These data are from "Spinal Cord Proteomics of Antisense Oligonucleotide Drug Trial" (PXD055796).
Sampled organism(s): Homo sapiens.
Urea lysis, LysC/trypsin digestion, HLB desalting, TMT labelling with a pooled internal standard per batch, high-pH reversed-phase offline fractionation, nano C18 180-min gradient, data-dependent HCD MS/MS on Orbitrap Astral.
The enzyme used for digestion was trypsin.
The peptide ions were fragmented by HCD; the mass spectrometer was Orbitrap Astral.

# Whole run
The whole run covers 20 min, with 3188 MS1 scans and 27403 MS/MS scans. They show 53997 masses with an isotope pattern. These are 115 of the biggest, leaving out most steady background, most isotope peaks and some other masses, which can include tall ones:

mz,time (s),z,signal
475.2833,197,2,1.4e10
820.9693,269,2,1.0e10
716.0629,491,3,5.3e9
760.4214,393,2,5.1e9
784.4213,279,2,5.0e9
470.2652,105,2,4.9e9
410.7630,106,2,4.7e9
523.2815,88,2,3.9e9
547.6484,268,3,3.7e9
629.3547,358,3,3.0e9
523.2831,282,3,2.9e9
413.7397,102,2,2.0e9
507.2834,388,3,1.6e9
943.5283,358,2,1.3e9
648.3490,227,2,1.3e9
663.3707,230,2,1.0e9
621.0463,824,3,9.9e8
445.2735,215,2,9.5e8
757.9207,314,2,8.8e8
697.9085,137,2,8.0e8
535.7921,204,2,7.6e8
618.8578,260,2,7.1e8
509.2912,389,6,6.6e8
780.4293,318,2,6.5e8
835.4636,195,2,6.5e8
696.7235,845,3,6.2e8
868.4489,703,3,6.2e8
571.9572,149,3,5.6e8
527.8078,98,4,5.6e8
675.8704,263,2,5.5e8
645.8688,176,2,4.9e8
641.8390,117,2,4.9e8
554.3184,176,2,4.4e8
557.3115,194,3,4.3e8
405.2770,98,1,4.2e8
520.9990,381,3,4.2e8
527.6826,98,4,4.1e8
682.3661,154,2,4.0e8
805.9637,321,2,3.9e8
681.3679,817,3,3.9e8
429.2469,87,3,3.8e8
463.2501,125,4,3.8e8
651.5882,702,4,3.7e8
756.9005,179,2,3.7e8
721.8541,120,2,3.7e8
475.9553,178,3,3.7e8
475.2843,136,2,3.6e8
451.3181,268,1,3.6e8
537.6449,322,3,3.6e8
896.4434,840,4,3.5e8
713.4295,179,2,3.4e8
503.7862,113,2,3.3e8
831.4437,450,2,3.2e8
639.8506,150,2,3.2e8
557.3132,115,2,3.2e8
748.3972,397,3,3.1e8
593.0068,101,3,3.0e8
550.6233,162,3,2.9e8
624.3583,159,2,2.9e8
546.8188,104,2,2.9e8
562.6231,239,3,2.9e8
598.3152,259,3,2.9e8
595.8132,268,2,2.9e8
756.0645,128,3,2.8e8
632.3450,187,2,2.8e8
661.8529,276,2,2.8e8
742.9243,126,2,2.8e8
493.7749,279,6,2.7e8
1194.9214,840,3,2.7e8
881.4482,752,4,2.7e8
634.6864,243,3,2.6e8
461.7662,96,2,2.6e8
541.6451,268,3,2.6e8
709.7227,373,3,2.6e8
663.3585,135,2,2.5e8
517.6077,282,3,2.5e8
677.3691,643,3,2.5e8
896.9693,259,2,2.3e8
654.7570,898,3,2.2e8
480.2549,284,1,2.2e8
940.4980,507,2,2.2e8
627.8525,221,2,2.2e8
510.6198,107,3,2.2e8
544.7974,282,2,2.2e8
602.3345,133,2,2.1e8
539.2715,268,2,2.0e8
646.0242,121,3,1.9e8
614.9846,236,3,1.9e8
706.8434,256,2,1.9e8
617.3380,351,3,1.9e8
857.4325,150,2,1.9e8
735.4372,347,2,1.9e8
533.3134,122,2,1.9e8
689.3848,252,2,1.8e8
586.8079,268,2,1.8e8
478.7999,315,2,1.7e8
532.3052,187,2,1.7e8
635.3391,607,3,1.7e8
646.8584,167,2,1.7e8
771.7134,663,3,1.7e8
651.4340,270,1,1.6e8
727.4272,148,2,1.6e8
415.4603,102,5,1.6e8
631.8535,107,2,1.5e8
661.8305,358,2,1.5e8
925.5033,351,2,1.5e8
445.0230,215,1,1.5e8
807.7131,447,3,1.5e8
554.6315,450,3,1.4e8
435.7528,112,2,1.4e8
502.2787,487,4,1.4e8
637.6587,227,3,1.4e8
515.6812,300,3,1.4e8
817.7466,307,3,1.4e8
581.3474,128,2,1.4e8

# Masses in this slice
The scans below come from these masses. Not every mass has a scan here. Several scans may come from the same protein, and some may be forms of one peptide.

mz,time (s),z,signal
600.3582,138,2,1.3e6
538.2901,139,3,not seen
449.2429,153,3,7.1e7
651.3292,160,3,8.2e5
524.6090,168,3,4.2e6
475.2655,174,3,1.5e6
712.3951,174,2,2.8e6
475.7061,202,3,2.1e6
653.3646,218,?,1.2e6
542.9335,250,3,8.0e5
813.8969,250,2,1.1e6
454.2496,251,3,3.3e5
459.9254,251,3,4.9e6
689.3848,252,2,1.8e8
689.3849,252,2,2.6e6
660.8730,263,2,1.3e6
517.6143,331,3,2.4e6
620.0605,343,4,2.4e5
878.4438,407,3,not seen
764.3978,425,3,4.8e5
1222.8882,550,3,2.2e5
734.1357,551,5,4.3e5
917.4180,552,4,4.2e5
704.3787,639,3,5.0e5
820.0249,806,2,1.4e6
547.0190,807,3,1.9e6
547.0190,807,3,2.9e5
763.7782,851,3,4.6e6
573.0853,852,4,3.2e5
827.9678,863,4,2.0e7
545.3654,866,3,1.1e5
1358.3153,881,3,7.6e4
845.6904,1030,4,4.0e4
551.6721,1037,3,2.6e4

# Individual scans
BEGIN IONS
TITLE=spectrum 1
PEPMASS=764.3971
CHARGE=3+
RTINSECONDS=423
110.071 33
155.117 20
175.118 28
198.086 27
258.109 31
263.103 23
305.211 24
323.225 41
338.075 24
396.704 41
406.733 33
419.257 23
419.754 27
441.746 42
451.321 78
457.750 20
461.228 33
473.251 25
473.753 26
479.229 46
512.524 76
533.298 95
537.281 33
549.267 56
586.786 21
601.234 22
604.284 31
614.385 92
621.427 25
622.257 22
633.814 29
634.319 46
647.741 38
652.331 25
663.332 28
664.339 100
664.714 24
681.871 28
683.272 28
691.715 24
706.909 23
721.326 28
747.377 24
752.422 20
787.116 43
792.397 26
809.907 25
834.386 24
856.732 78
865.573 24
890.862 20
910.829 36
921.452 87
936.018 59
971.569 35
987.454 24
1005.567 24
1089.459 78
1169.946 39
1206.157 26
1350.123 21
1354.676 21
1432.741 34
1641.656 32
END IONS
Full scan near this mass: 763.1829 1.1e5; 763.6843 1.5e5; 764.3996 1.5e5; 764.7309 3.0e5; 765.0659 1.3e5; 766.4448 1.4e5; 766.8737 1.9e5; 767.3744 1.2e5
Best match: [TMTpro]-NNMQEAQSIDEIYK[TMTpro]
Chance of being right: 99%
Annotated peaks: 305.211 (whole tag), 419.257 (b1), 419.754 (y4-18^2), 451.321 (y1), 533.298 (b2), 614.385 (y2), 664.339 (b3), 792.397 (b4), 921.452 (b5)

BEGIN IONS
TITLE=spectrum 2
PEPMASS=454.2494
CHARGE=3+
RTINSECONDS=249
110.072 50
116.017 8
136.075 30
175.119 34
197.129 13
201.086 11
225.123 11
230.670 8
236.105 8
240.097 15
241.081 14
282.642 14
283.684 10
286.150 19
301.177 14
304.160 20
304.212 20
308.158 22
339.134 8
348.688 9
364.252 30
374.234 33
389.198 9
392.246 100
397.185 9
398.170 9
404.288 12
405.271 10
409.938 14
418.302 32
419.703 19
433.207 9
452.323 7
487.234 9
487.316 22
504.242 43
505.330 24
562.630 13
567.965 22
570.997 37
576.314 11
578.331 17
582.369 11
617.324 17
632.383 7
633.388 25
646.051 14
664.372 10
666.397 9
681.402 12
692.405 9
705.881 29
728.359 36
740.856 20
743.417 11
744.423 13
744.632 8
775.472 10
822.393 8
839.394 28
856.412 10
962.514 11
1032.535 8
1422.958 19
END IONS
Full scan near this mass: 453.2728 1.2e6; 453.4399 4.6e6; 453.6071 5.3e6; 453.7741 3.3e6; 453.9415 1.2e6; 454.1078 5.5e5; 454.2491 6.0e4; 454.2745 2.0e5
Best match: [TMTpro]-SLQQ[Ammonia-loss]LAEER
Chance of being right: 90%
Annotated peaks: 175.119 (y1), 286.150 (y2-18), 304.160 (y2), 364.252 (a1), 392.246 (b1), 419.703 (y7-18^2), 433.207 (y3), 487.316 (b2-18), 504.242 (y4), 505.330 (b2), 617.324 (y5), 633.388 (b3), 728.359 (y6), 744.423 (b4), 839.394 (y7-17), 856.412 (y7)

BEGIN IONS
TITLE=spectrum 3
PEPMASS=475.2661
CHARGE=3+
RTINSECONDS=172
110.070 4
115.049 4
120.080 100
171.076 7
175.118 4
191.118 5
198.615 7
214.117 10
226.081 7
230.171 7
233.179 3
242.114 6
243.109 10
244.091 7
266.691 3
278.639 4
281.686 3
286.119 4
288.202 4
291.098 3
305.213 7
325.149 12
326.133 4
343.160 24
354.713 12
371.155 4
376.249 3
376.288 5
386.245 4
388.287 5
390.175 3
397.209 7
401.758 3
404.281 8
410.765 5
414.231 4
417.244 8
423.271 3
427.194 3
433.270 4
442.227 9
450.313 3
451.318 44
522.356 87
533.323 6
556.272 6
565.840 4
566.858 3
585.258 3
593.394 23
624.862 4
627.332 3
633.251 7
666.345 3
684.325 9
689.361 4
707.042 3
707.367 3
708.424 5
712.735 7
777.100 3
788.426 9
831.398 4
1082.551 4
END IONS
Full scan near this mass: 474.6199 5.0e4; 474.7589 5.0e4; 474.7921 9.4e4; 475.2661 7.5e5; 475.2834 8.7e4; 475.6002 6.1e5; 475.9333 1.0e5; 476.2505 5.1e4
Best match: VNEVNQFAAK[TMTpro]
Chance of being right: 99%
Annotated peaks: 120.080 (Imm-F), 214.117 (b2), 226.081 (int(NE-18)), 243.109 (int(NQ)), 244.091 (int(NE)), 305.213 (whole tag), 325.149 (b3-18), 326.133 (b3-17), 343.160 (b3), 390.175 (int(NQF)), 414.231 (a4), 442.227 (b4), 451.318 (y1), 522.356 (y2), 556.272 (b5), 593.394 (y3), 684.325 (b6), 831.398 (b7)

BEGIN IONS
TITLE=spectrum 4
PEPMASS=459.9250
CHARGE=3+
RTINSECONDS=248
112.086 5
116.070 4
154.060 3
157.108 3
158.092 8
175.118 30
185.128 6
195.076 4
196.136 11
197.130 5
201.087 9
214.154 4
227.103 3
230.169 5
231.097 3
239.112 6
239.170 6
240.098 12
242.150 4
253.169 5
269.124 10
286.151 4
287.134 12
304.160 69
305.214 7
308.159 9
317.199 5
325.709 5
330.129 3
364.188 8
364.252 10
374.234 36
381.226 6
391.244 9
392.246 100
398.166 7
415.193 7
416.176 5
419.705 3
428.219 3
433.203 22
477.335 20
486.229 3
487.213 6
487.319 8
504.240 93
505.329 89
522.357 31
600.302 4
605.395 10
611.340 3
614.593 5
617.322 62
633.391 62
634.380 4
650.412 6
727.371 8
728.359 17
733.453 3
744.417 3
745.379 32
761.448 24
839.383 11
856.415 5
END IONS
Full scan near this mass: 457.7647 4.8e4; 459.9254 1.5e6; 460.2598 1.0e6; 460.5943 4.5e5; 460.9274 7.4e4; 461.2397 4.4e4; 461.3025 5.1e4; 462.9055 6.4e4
Relative to scan 2, the neutral mass is about 17.03 Da heavier. The peaks in common include that scan's b1, b2, b3, y1, y2, y3, y4 and y5. Shifted by that mass: scan 2's b4 to 761.448, y6 to 745.379.
Best match: [TMTpro]-SLQQLAEER
Chance of being right: 99%
Annotated peaks: 112.086 (Imm-R-17), 157.108 (y1-18), 158.092 (y1-17), 175.118 (y1), 185.128 (int(LA)), 201.087 (int(AE)), 214.154 (int(LQ-28)), 242.150 (int(LQ)), 286.151 (y2-18), 287.134 (y2-17), 304.160 (y2), 305.214 (whole tag), 330.129 (int(AEE)), 364.188 (y6-18^2), 364.252 (a1), 392.246 (b1), 415.193 (y3-18), 416.176 (y3-17), 428.219 (y7-18^2), 433.203 (y3), 477.335 (a2), 486.229 (y4-18), 487.213 (y4-17), 487.319 (b2-18), 504.240 (y4), 505.329 (b2), 600.302 (y5-17), 605.395 (a3), 617.322 (y5), 633.391 (b3), 727.371 (y6-18), 728.359 (y6-17), 733.453 (a4), 744.417 (b4-17), 745.379 (y6), 761.448 (b4), 856.415 (y7-17)

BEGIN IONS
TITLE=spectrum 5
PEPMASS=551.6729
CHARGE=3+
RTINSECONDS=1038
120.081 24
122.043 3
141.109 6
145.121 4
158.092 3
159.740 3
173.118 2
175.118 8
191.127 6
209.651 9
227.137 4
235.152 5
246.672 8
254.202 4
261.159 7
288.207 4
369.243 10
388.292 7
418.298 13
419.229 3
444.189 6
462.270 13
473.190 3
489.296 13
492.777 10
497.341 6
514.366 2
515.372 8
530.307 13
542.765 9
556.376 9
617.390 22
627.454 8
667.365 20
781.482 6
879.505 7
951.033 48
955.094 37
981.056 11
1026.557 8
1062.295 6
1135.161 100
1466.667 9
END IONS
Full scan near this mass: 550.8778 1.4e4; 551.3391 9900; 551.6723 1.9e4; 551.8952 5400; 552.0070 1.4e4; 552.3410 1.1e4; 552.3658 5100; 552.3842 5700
Best match: [TMTpro]-LQAFDFLLLLR
Chance of being right: 99%
Annotated peaks: 120.081 (Imm-F), 158.092 (y1-17), 175.118 (y1), 288.207 (y2), 418.298 (b1), 497.341 (y4-17), 514.366 (y4), 617.390 (b3), 627.454 (y5), 879.505 (b5), 1026.557 (b6)

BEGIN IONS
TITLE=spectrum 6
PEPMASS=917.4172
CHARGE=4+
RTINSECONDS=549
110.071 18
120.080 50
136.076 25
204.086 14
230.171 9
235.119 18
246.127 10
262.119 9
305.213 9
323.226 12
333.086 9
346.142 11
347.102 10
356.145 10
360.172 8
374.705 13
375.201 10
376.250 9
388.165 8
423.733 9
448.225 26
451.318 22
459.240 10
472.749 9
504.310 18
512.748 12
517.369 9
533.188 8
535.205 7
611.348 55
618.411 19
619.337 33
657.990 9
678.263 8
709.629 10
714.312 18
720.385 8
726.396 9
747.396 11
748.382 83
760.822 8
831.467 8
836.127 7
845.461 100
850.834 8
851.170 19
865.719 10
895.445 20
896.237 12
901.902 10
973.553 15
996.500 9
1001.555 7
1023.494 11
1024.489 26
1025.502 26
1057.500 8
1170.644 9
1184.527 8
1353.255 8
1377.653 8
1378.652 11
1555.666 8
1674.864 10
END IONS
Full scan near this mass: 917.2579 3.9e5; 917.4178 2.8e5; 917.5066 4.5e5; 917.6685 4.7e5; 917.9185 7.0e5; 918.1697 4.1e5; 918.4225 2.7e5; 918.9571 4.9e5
Best match: [TMTpro]-AQDEFEC[Carbamidomethyl]ANGEC[Carbamidomethyl]INFSLTC[Carbamidomethyl]DGVPHC[Carbamidomethyl]K[TMTpro]
Chance of being right: 99%
Annotated peaks: 110.071 (Imm-H), 120.080 (Imm-F), 235.119 (int(PH)), 262.119 (int(NF)), 305.213 (whole tag), 333.086 (int(C[Carbamidomethyl]DG)), 347.102 (int(GEC[Carbamidomethyl])), 374.705 (y3^2), 375.201 (int(INF)), 376.250 (b1), 388.165 (int(C[Carbamidomethyl]IN)), 451.318 (y1), 504.310 (b2), 611.348 (y2), 619.337 (b3), 720.385 (a4), 748.382 (b4), 845.461 (y4), 895.445 (b5), 996.500 (a6), 1001.555 (y6), 1024.489 (b6), 1184.527 (b7), 1377.653 (y9), 1378.652 (y9+i), 1555.666 (b11)

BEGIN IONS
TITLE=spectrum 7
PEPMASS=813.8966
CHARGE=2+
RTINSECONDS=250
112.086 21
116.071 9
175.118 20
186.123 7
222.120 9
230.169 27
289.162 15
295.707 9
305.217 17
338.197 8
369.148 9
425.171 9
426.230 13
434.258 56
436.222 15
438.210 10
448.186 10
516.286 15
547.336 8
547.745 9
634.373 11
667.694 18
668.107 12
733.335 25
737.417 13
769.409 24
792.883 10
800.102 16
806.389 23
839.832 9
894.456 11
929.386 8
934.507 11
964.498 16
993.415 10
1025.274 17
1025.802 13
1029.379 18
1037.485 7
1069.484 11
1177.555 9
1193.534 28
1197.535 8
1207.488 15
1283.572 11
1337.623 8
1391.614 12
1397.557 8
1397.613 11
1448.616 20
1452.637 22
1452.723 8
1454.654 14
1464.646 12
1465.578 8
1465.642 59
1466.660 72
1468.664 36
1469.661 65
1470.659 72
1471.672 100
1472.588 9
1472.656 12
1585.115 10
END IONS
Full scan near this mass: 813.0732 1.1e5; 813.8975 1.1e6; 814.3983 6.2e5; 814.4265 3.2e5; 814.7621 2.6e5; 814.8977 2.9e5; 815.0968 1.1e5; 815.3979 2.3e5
Best match: [TMTpro]-ELSMEC[Carbamidomethyl]GLNNR
Chance of being right: 99%
Annotated peaks: 112.086 (Imm-R-17), 175.118 (y1), 289.162 (y2), 434.258 (b1), 516.286 (y4), 547.336 (b2), 634.373 (b3), 733.335 (y6), 894.456 (b5), 993.415 (y8), 1193.534 (y10)

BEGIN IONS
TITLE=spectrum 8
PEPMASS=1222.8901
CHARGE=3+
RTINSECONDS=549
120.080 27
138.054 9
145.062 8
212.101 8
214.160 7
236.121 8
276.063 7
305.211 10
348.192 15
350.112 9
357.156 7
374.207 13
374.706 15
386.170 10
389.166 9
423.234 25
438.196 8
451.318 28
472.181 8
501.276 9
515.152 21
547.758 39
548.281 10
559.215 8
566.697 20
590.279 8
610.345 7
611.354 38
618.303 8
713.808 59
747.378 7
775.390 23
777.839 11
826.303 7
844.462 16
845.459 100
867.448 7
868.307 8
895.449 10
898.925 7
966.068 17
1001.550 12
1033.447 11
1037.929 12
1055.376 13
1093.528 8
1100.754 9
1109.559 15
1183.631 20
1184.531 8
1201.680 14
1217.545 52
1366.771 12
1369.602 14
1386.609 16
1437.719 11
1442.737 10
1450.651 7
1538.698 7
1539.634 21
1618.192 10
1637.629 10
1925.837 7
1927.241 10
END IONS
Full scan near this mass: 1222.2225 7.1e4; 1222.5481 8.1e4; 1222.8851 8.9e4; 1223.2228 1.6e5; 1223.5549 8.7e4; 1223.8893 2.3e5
Same neutral mass as scan 6, in a different charge state and at about the same time. Recurring here: scan 6's b5, b7, y1, y2, y3^2, y4 and y6.
Best match: [TMTpro]-AQDEFEC[Carbamidomethyl]ANGEC[Carbamidomethyl]INFSLTC[Carbamidomethyl]DGVPHC[Carbamidomethyl]K[TMTpro]
Chance of being right: 90%
Annotated peaks: 120.080 (Imm-F), 305.211 (whole tag), 348.192 (int(FSL)), 374.706 (y3^2), 423.234 (y4^2), 451.318 (y1), 501.276 (y6^2), 611.354 (y2), 845.459 (y4), 867.448 (a5), 895.449 (b5), 1001.550 (y6), 1184.531 (b7), 1369.602 (b9), 1386.609 (y21^2)

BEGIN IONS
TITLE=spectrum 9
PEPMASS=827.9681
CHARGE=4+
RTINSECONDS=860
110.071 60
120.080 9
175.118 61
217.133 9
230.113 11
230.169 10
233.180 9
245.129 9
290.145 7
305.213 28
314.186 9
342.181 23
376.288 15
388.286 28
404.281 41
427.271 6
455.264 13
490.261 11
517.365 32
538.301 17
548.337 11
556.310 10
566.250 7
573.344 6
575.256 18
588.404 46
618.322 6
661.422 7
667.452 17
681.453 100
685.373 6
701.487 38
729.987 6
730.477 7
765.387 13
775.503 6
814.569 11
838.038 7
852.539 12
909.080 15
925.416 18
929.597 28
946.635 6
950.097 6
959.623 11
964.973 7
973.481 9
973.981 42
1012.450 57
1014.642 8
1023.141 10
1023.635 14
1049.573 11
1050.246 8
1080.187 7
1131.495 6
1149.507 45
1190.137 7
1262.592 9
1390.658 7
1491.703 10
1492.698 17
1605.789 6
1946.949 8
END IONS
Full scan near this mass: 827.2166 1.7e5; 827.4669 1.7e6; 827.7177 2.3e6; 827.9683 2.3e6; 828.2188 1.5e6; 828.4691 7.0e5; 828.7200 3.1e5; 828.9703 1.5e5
Best match: no peptide assigned

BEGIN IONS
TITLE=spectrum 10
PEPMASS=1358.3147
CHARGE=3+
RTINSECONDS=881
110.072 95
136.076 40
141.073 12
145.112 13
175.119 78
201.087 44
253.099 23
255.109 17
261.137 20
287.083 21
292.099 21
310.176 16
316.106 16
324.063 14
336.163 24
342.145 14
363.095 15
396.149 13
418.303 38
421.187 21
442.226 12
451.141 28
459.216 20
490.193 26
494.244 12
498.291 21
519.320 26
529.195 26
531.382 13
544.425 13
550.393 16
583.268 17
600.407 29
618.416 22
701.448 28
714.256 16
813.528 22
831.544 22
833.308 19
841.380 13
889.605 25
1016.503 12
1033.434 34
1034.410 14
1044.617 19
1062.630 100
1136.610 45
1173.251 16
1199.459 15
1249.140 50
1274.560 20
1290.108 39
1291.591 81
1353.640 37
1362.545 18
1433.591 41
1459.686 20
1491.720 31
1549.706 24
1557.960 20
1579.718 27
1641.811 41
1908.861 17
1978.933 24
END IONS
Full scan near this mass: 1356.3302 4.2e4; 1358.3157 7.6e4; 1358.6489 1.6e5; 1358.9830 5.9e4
Best match: [TMTpro]-LLSTITEPTSGGSC[Carbamidomethyl]DASLAEEASSLPLVSEESEMDR
Chance of being right: 60%
Annotated peaks: 175.119 (y1), 363.095 (int(SC[Carbamidomethyl]D)), 418.303 (b1), 421.187 (y3), 531.382 (b2), 600.407 (b3-18), 618.416 (b3), 701.448 (b4-18), 1044.617 (b7-18), 1062.630 (b7), 1274.560 (y11-17), 1291.591 (y11), 1491.720 (y13)

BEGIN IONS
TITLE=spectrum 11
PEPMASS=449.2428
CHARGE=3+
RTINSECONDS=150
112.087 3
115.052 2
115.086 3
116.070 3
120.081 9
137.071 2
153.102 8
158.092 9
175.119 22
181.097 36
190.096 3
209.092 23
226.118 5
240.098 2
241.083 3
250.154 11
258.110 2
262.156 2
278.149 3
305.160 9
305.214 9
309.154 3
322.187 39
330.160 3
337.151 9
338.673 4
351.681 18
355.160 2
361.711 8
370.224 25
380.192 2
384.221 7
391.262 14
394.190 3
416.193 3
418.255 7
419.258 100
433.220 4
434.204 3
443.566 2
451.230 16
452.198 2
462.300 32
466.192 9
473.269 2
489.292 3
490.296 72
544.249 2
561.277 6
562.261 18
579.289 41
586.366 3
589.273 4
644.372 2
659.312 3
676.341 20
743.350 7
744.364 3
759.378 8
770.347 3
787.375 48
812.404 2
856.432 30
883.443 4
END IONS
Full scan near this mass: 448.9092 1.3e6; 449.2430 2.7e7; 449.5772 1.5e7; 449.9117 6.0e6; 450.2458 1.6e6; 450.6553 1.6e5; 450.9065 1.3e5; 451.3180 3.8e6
Best match: [TMTpro]-NAPT[Dehydrated]PQEFR
Chance of being right: 90%
Annotated peaks: 112.087 (Imm-R-17), 120.081 (Imm-F), 153.102 (int(PT[Dehydrated]-28)), 158.092 (y1-17), 175.119 (y1), 181.097 (int(PT[Dehydrated])), 226.118 (y3^2), 240.098 (int(QE-18)), 258.110 (int(QE)), 278.149 (int(PT[Dehydrated]P)), 305.160 (y2-17), 305.214 (whole tag), 309.154 (int(T[Dehydrated]PQ)), 322.187 (y2), 330.160 (y5-17^2), 337.151 (int(PQE-18)), 338.673 (y5^2), 355.160 (int(PQE)), 380.192 (y6^2), 391.262 (a1), 419.258 (b1), 433.220 (y3-18), 434.204 (y3-17), 443.566 (parent-17^3), 451.230 (y3), 462.300 (a2), 473.269 (b2-17), 490.296 (b2), 561.277 (y4-18), 562.261 (y4-17), 579.289 (y4), 659.312 (y5-17), 676.341 (y5), 759.378 (y6), 856.432 (y7)

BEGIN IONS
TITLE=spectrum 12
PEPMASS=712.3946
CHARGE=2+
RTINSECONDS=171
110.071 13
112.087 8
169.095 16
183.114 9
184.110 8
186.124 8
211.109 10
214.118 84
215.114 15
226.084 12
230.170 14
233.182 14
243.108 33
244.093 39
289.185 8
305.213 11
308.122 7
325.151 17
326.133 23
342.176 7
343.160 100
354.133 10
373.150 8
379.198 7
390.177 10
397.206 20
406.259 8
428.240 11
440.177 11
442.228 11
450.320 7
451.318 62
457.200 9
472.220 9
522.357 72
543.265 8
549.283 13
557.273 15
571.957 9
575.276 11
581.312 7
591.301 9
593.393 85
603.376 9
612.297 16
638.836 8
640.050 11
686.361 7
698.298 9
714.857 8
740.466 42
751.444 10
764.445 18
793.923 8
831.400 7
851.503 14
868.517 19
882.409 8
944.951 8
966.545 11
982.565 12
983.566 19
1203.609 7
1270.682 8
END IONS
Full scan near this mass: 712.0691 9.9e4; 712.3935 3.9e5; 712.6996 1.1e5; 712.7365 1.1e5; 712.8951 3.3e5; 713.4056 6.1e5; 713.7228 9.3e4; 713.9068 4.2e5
Same neutral mass as scan 3, at another charge and at about the same time. The peaks in common include scan 3's b2, b3, b4, b7, y1, y2 and y3.
Best match: VNEVNQFAAK[TMTpro]
Chance of being right: 99%
Annotated peaks: 186.124 (a2), 214.118 (b2), 215.114 (int(NQ-28)), 226.084 (int(NE-18)), 243.108 (int(NQ)), 244.093 (int(NE)), 305.213 (whole tag), 325.151 (b3-18), 326.133 (b3-17), 342.176 (int(VNQ)), 343.160 (b3), 390.177 (int(NQF)), 442.228 (b4), 451.318 (y1), 457.200 (int(NEVN)), 522.357 (y2), 593.393 (y3), 740.466 (y4), 831.400 (b7), 868.517 (y5), 982.565 (y6)

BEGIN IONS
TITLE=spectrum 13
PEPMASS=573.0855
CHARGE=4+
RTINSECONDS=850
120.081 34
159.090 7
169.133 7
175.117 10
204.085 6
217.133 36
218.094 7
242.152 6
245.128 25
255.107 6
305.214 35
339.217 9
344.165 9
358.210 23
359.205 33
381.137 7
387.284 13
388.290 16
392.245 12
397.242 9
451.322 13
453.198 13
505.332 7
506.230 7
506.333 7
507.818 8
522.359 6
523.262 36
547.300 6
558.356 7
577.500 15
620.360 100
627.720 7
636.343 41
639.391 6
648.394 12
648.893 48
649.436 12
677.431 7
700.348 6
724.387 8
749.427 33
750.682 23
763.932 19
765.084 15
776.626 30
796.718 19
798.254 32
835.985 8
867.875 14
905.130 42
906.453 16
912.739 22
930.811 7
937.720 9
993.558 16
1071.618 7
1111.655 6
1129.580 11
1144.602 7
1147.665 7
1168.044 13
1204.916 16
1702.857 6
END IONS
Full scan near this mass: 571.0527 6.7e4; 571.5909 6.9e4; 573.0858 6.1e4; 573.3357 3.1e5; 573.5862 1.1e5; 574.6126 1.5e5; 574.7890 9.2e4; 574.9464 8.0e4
Best match: [TMTpro]-SLDPFK[TMTpro]PFIIFSNR
Chance of being right: 99%
Annotated peaks: 120.081 (Imm-F), 175.117 (y1), 305.214 (whole tag), 358.210 (int(PFI)), 392.245 (b1), 505.332 (b2), 506.230 (y4-17), 523.262 (y4), 620.360 (b3), 636.343 (y5), 648.893 (b6^2), 677.431 (int(PFK[TMTpro])), 749.427 (y6), 993.558 (y8)

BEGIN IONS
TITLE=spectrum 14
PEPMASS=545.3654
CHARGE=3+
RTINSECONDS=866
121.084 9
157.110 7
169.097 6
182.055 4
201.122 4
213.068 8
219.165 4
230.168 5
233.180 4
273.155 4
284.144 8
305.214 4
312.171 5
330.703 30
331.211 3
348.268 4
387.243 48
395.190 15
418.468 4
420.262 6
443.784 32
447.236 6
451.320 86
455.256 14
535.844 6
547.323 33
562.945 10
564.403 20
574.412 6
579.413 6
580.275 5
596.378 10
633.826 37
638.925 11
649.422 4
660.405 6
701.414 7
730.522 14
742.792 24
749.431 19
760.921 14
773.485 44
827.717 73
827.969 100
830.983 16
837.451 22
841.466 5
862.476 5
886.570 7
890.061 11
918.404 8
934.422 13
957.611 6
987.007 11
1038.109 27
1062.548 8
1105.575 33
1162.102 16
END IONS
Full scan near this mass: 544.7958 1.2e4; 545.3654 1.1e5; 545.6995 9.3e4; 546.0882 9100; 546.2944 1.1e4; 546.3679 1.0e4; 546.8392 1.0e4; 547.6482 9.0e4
Best match: [TMTpro]-NQLLLALLK[TMTpro]
Chance of being right: 99%
Annotated peaks: 305.214 (whole tag), 451.320 (y1), 547.323 (b2), 564.403 (y2), 660.405 (b3), 773.485 (b4), 886.570 (b5), 957.611 (b6)

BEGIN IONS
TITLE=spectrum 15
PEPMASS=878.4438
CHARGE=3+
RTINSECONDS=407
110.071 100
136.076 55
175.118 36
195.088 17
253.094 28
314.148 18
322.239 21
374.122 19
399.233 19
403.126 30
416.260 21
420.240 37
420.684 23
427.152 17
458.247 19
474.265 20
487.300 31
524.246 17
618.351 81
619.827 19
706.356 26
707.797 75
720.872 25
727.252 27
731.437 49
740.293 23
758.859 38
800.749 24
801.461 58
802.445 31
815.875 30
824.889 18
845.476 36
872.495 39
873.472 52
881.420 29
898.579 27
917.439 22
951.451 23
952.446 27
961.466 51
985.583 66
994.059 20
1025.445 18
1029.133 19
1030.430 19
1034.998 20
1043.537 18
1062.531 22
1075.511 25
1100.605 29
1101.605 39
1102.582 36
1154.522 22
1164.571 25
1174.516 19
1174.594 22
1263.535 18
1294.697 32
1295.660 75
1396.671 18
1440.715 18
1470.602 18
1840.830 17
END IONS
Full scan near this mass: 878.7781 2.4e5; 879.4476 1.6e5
Best match: [TMTpro]-NQALNTDN[Deamidated]YGHDLASVQALQR
Chance of being right: 55%
Annotated peaks: 110.071 (Imm-H), 136.076 (Imm-Y), 175.118 (y1), 195.088 (int(GH)), 253.094 (int(HD)), 399.233 (y3-17), 416.260 (y3), 487.300 (y4), 618.351 (b3), 720.872 (y13-17^2), 731.437 (b4), 758.859 (b11-17^2), 801.461 (y7), 815.875 (b12-18^2), 824.889 (b12^2), 845.476 (b5), 872.495 (y8), 881.420 (b13^2), 951.451 (b15-18^2), 985.583 (y9), 1034.998 (y19-18^2), 1043.537 (b7-18), 1100.605 (y10), 1101.605 (y10+i), 1294.697 (y12), 1396.671 (b10), 1440.715 (y13-17)

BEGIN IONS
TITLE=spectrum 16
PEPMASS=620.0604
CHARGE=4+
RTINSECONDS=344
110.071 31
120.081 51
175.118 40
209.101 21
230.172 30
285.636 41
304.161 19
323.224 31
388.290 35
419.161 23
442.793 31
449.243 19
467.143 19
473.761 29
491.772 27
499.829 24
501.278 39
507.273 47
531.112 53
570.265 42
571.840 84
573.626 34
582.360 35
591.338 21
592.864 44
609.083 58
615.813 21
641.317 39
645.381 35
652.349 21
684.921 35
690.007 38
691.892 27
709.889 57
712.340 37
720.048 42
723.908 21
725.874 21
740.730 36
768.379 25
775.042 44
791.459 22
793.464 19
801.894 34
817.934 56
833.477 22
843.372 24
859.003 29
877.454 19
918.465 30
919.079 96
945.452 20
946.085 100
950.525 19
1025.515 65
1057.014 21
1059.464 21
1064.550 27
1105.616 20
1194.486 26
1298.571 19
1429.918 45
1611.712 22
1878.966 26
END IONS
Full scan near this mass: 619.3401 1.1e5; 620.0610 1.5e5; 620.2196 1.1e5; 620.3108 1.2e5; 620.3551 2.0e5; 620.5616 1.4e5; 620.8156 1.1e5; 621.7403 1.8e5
Best match: [TMTpro]-K[TMTpro]FEEFQ[Deamidated]TDMAAHEER
Chance of being right: 99%
Annotated peaks: 110.071 (Imm-H), 120.081 (Imm-F), 175.118 (y1), 285.636 (y4^2), 304.161 (y2), 419.161 (int(TDMA)), 442.793 (b2^2), 570.265 (y4), 571.840 (b4^2), 615.813 (parent-17^4), 645.381 (b5^2), 709.889 (b6^2), 712.340 (y6), 768.379 (b14^3), 817.934 (b8^2), 843.372 (y7), 1059.464 (y9)

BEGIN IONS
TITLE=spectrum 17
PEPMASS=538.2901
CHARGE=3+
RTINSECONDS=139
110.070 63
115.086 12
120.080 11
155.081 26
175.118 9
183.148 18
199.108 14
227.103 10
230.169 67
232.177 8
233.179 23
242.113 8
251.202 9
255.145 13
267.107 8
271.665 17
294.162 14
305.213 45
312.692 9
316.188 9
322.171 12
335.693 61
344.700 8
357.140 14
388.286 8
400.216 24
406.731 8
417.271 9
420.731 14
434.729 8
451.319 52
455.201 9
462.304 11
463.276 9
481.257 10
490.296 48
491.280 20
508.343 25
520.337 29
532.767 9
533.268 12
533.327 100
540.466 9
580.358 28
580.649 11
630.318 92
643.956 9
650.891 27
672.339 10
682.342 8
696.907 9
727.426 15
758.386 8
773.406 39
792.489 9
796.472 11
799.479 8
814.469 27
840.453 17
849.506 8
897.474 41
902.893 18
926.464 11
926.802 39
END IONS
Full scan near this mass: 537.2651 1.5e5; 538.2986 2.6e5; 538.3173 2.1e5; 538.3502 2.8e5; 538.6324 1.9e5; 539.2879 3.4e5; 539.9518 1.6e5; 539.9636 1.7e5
Best match: [TMTpro]-GQPEGPLPSSSPR
Chance of being right: 99%
Annotated peaks: 175.118 (y1), 255.145 (y2-17), 305.213 (whole tag), 420.731 (y8^2), 462.304 (a2), 490.296 (b2), 533.268 (y5), 630.318 (y6), 773.406 (b5), 840.453 (y8), 897.474 (y9)

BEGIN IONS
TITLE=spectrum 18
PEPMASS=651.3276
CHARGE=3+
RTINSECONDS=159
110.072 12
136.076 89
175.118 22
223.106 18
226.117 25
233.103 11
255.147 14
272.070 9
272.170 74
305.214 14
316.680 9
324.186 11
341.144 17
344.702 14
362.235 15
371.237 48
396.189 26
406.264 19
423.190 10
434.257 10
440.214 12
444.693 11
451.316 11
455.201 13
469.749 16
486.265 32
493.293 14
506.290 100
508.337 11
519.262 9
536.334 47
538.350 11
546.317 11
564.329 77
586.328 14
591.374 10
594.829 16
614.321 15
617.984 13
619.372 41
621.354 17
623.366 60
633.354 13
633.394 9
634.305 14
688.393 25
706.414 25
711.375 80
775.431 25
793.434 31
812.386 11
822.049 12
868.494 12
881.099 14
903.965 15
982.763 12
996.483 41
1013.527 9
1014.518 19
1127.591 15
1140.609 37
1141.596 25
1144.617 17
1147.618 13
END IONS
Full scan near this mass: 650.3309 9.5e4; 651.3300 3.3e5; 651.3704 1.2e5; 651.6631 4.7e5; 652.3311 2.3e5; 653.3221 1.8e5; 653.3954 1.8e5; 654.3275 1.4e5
Best match: [TMTpro]-GSGISSYGNNPQDVPR
Chance of being right: 99%
Annotated peaks: 136.076 (Imm-Y), 175.118 (y1), 226.117 (int(PQ)), 255.147 (y2-17), 272.170 (y2), 305.214 (whole tag), 341.144 (int(PQD)), 362.235 (b1), 371.237 (y3), 440.214 (int(PQDV)), 486.265 (y4), 506.290 (b3), 591.374 (a4), 614.321 (y5), 619.372 (b4), 688.393 (b5-18), 711.375 (y6), 775.431 (b6-18), 793.434 (b6), 996.483 (y9), 1013.527 (b8)

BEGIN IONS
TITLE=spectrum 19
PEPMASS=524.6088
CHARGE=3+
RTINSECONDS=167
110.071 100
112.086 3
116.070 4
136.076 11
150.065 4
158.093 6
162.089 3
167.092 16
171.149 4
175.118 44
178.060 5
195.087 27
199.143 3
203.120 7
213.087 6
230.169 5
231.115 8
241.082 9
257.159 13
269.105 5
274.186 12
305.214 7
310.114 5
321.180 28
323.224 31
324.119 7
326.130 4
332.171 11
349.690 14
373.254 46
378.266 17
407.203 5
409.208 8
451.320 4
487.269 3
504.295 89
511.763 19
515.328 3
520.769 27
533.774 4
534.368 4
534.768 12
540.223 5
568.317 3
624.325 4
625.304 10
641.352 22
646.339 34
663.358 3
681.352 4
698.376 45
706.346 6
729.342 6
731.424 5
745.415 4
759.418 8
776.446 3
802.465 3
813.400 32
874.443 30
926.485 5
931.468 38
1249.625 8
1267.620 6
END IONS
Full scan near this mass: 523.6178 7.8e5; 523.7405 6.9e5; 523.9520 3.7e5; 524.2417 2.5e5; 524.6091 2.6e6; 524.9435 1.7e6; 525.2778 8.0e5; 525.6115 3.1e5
Best match: [TMTpro]-Q[Ammonia-loss]ETLDGHMVVR
Chance of being right: 70%
Annotated peaks: 110.071 (Imm-H), 112.086 (Imm-R-17), 158.093 (y1-17), 167.092 (int(GH-28)), 171.149 (int(VV-28)), 175.118 (y1), 195.087 (int(GH)), 199.143 (int(VV)), 203.120 (int(MV-28)), 231.115 (int(MV)), 257.159 (y2-17), 269.105 (int(HM)), 274.186 (y2), 305.214 (whole tag), 310.114 (int(DGH)), 321.180 (y5^2), 349.690 (y6^2), 373.254 (y3), 407.203 (y7^2), 487.269 (y4-17), 504.295 (y4), 534.768 (b7^2), 624.325 (y5-17), 641.352 (y5), 646.339 (b3), 681.352 (y6-17), 698.376 (y6), 731.424 (a4), 759.418 (b4), 813.400 (y7), 874.443 (b5), 926.485 (y8), 931.468 (b6)

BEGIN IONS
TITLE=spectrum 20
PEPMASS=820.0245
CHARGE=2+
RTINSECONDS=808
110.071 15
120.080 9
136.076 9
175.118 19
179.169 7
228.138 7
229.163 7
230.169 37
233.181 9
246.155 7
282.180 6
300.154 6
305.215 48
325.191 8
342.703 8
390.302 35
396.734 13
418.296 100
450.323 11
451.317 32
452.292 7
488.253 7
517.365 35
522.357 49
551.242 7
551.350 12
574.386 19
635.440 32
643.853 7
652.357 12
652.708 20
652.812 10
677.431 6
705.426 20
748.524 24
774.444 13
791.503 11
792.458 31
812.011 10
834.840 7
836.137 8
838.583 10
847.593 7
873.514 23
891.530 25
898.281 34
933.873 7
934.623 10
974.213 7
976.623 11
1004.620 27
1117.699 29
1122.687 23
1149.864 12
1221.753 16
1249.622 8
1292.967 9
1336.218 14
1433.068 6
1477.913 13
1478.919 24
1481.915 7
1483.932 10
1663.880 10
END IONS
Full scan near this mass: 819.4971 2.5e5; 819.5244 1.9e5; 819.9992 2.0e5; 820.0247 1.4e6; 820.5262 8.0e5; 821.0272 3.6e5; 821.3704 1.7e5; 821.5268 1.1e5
Best match: [TMTpro]-LVGMSVLLAK[TMTpro]
Chance of being right: 99%
Annotated peaks: 305.215 (whole tag), 390.302 (a1), 418.296 (b1), 451.317 (y1), 517.365 (b2), 522.357 (y2), 574.386 (b3), 635.440 (y3), 677.431 (a4), 705.426 (b4), 748.524 (y4), 774.444 (b5-18), 792.458 (b5), 847.593 (y5), 873.514 (b6-18), 891.530 (b6), 934.623 (y6), 976.623 (a7), 1004.620 (b7), 1117.699 (b8), 1122.687 (y8), 1221.753 (y9)

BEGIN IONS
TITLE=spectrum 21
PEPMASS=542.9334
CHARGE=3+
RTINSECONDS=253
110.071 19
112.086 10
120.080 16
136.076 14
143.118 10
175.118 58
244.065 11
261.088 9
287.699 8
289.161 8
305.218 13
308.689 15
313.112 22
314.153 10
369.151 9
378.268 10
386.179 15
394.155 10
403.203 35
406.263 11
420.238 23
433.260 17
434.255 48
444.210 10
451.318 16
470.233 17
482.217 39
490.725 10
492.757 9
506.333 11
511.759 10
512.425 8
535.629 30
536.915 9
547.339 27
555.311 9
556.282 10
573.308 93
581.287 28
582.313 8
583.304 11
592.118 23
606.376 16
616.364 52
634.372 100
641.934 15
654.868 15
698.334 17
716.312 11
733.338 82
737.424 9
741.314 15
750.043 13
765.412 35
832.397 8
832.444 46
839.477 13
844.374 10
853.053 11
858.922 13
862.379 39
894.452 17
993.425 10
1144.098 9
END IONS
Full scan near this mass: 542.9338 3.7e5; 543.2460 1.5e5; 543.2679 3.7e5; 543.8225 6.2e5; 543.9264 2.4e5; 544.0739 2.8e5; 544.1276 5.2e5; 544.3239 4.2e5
Same neutral mass as scan 7, at another charge and at about the same time. Recurring here: scan 7's b1, b2, b3, b5, y1, y2, y6 and y8.
Best match: [TMTpro]-ELSMEC[Carbamidomethyl]GLNNR
Chance of being right: 99%
Annotated peaks: 112.086 (Imm-R-17), 175.118 (y1), 261.088 (int(ME)), 289.161 (y2), 386.179 (y3-17), 403.203 (y3), 406.263 (a1), 434.255 (b1), 547.339 (b2), 556.282 (y5-17), 573.308 (y5), 606.376 (a3), 616.364 (b3-18), 634.372 (b3), 716.312 (y6-17), 733.338 (y6), 765.412 (b4), 844.374 (y7-18), 862.379 (y7), 894.452 (b5), 993.425 (y8)

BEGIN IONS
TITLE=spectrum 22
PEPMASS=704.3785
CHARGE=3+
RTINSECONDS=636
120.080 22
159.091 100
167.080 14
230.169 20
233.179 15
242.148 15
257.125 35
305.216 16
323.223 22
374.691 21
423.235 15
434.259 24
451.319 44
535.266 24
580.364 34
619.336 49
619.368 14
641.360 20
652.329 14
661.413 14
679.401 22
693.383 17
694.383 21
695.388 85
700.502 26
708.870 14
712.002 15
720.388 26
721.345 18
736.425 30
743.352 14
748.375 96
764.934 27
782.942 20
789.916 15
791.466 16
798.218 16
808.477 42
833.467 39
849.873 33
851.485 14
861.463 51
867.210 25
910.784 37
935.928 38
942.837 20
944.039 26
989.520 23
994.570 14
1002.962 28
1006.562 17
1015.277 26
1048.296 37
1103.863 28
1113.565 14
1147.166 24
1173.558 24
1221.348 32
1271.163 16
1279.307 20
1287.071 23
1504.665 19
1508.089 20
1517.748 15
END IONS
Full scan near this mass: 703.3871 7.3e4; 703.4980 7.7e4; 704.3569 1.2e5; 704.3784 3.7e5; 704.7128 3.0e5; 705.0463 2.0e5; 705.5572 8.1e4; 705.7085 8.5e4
Best match: [TMTpro]-EANELQQWIN[Deamidated]EK[TMTpro]
Chance of being right: 99%
Annotated peaks: 159.091 (Imm-W), 305.216 (whole tag), 434.259 (b1), 451.319 (y1), 580.364 (y2), 619.336 (b3), 695.388 (y3), 720.388 (a4), 748.375 (b4), 808.477 (y4), 833.467 (a5), 861.463 (b5), 989.520 (b6), 994.570 (y5)

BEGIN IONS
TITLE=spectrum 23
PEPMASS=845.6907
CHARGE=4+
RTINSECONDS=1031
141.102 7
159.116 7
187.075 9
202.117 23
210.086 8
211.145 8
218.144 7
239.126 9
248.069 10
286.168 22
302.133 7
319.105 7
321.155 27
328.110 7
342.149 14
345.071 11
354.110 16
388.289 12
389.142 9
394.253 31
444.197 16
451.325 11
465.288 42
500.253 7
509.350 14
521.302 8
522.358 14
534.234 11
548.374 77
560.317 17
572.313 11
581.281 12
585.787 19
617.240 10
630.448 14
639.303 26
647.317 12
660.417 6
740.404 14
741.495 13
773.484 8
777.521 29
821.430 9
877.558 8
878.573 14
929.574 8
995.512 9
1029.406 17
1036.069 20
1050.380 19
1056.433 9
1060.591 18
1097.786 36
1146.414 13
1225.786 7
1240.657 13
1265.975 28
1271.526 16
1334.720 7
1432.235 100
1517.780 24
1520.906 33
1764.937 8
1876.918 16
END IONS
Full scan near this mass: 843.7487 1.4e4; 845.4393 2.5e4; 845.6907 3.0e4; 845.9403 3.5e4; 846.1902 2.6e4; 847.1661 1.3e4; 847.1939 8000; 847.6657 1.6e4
Best match: [TMTpro]-VLIFTSPC[Carbamidomethyl]SVDQLC[Carbamidomethyl]SALC[Carbamidomethyl]SMLSGPK[TMTpro] isolated at M+1
Chance of being right: 75%
Annotated peaks: 394.253 (y5-18^2), 451.325 (y1), 548.374 (y2), 630.448 (b3), 777.521 (b4), 878.573 (b5), 1764.937 (b13)

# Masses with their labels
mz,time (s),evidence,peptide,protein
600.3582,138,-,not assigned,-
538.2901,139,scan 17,[TMTpro]-GQPEGPLPSSSPR,TSC2
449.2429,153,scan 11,[TMTpro]-NAPT[Dehydrated]PQEFR,NCAM1
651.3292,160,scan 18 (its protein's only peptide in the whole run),[TMTpro]-GSGISSYGNNPQDVPR,ENTPD3 (rests on one peptide)
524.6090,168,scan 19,[TMTpro]-Q[Ammonia-loss]ETLDGHMVVR (uncertain),"NCAM1, if the peptide is right"
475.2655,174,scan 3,VNEVNQFAAK[TMTpro],SPTAN1
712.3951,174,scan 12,VNEVNQFAAK[TMTpro],SPTAN1
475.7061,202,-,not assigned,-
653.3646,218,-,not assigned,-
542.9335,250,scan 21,[TMTpro]-ELSMEC[Carbamidomethyl]GLNNR,TSC2
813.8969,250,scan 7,[TMTpro]-ELSMEC[Carbamidomethyl]GLNNR,TSC2
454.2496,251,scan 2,[TMTpro]-SLQQ[Ammonia-loss]LAEER,SPTAN1
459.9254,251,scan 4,[TMTpro]-SLQQLAEER,SPTAN1
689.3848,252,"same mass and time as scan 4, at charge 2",[TMTpro]-SLQQLAEER,SPTAN1
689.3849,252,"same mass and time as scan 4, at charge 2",[TMTpro]-SLQQLAEER,SPTAN1
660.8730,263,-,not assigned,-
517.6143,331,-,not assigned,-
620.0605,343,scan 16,[TMTpro]-K[TMTpro]FEEFQ[Deamidated]TDMAAHEER,SPTAN1
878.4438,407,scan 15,[TMTpro]-NQALNTDN[Deamidated]YGHDLASVQALQR (uncertain),"SPTAN1, if the peptide is right"
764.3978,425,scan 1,[TMTpro]-NNMQEAQSIDEIYK[TMTpro],COPS5
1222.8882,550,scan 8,[TMTpro]-AQDEFEC[Carbamidomethyl]ANGEC[Carbamidomethyl]INFSLTC[Carbamidomethyl]DGVPHC[Carbamidomethyl]K[TMTpro],LRP1
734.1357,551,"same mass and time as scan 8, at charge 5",[TMTpro]-AQDEFEC[Carbamidomethyl]ANGEC[Carbamidomethyl]INFSLTC[Carbamidomethyl]DGVPHC[Carbamidomethyl]K[TMTpro],LRP1
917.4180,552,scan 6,[TMTpro]-AQDEFEC[Carbamidomethyl]ANGEC[Carbamidomethyl]INFSLTC[Carbamidomethyl]DGVPHC[Carbamidomethyl]K[TMTpro],LRP1
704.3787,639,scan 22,[TMTpro]-EANELQQWIN[Deamidated]EK[TMTpro],SPTAN1
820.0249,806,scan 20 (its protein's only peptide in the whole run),[TMTpro]-LVGMSVLLAK[TMTpro],VPS36 (rests on one peptide)
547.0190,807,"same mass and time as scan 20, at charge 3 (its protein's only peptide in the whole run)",[TMTpro]-LVGMSVLLAK[TMTpro],VPS36 (rests on one peptide)
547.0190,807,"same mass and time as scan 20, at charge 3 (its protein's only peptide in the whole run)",[TMTpro]-LVGMSVLLAK[TMTpro],VPS36 (rests on one peptide)
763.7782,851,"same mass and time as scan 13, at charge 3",[TMTpro]-SLDPFK[TMTpro]PFIIFSNR,LRP1
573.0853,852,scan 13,[TMTpro]-SLDPFK[TMTpro]PFIIFSNR,LRP1
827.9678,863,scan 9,not assigned,-
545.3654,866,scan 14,[TMTpro]-NQLLLALLK[TMTpro],PREX1
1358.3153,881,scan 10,[TMTpro]-LLSTITEPTSGGSC[Carbamidomethyl]DASLAEEASSLPLVSEESEMDR (uncertain),"PREX1, if the peptide is right"
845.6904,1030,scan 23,[TMTpro]-VLIFTSPC[Carbamidomethyl]SVDQLC[Carbamidomethyl]SALC[Carbamidomethyl]SMLSGPK[TMTpro] isolated at M+1 (uncertain),"TSC2, if the peptide is right"
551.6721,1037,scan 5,[TMTpro]-LQAFDFLLLLR,TSC2

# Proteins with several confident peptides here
- Scans 2, 3, 4, 12, 16 and 22: 4 peptides of Spectrin alpha chain, non-erythrocytic 1 (SPTAN1, Q13813). These scans cover residues 190-214, 1099-1110 and 1217-1225 of its 2472 residues. Scan 15 may belong here too.
- Scans 5, 7, 17 and 21: 3 peptides of Tuberin (TSC2, P49815). These scans cover residues 47-57, 612-622 and 1439-1451 of its 1807 residues. Scan 23 may belong here too.
- Scans 6, 8 and 13: 2 peptides of Prolow-density lipoprotein receptor-related protein 1 (LRP1, Q07954). These scans cover residues 1263-1276 and 2526-2551 of its 4544 residues.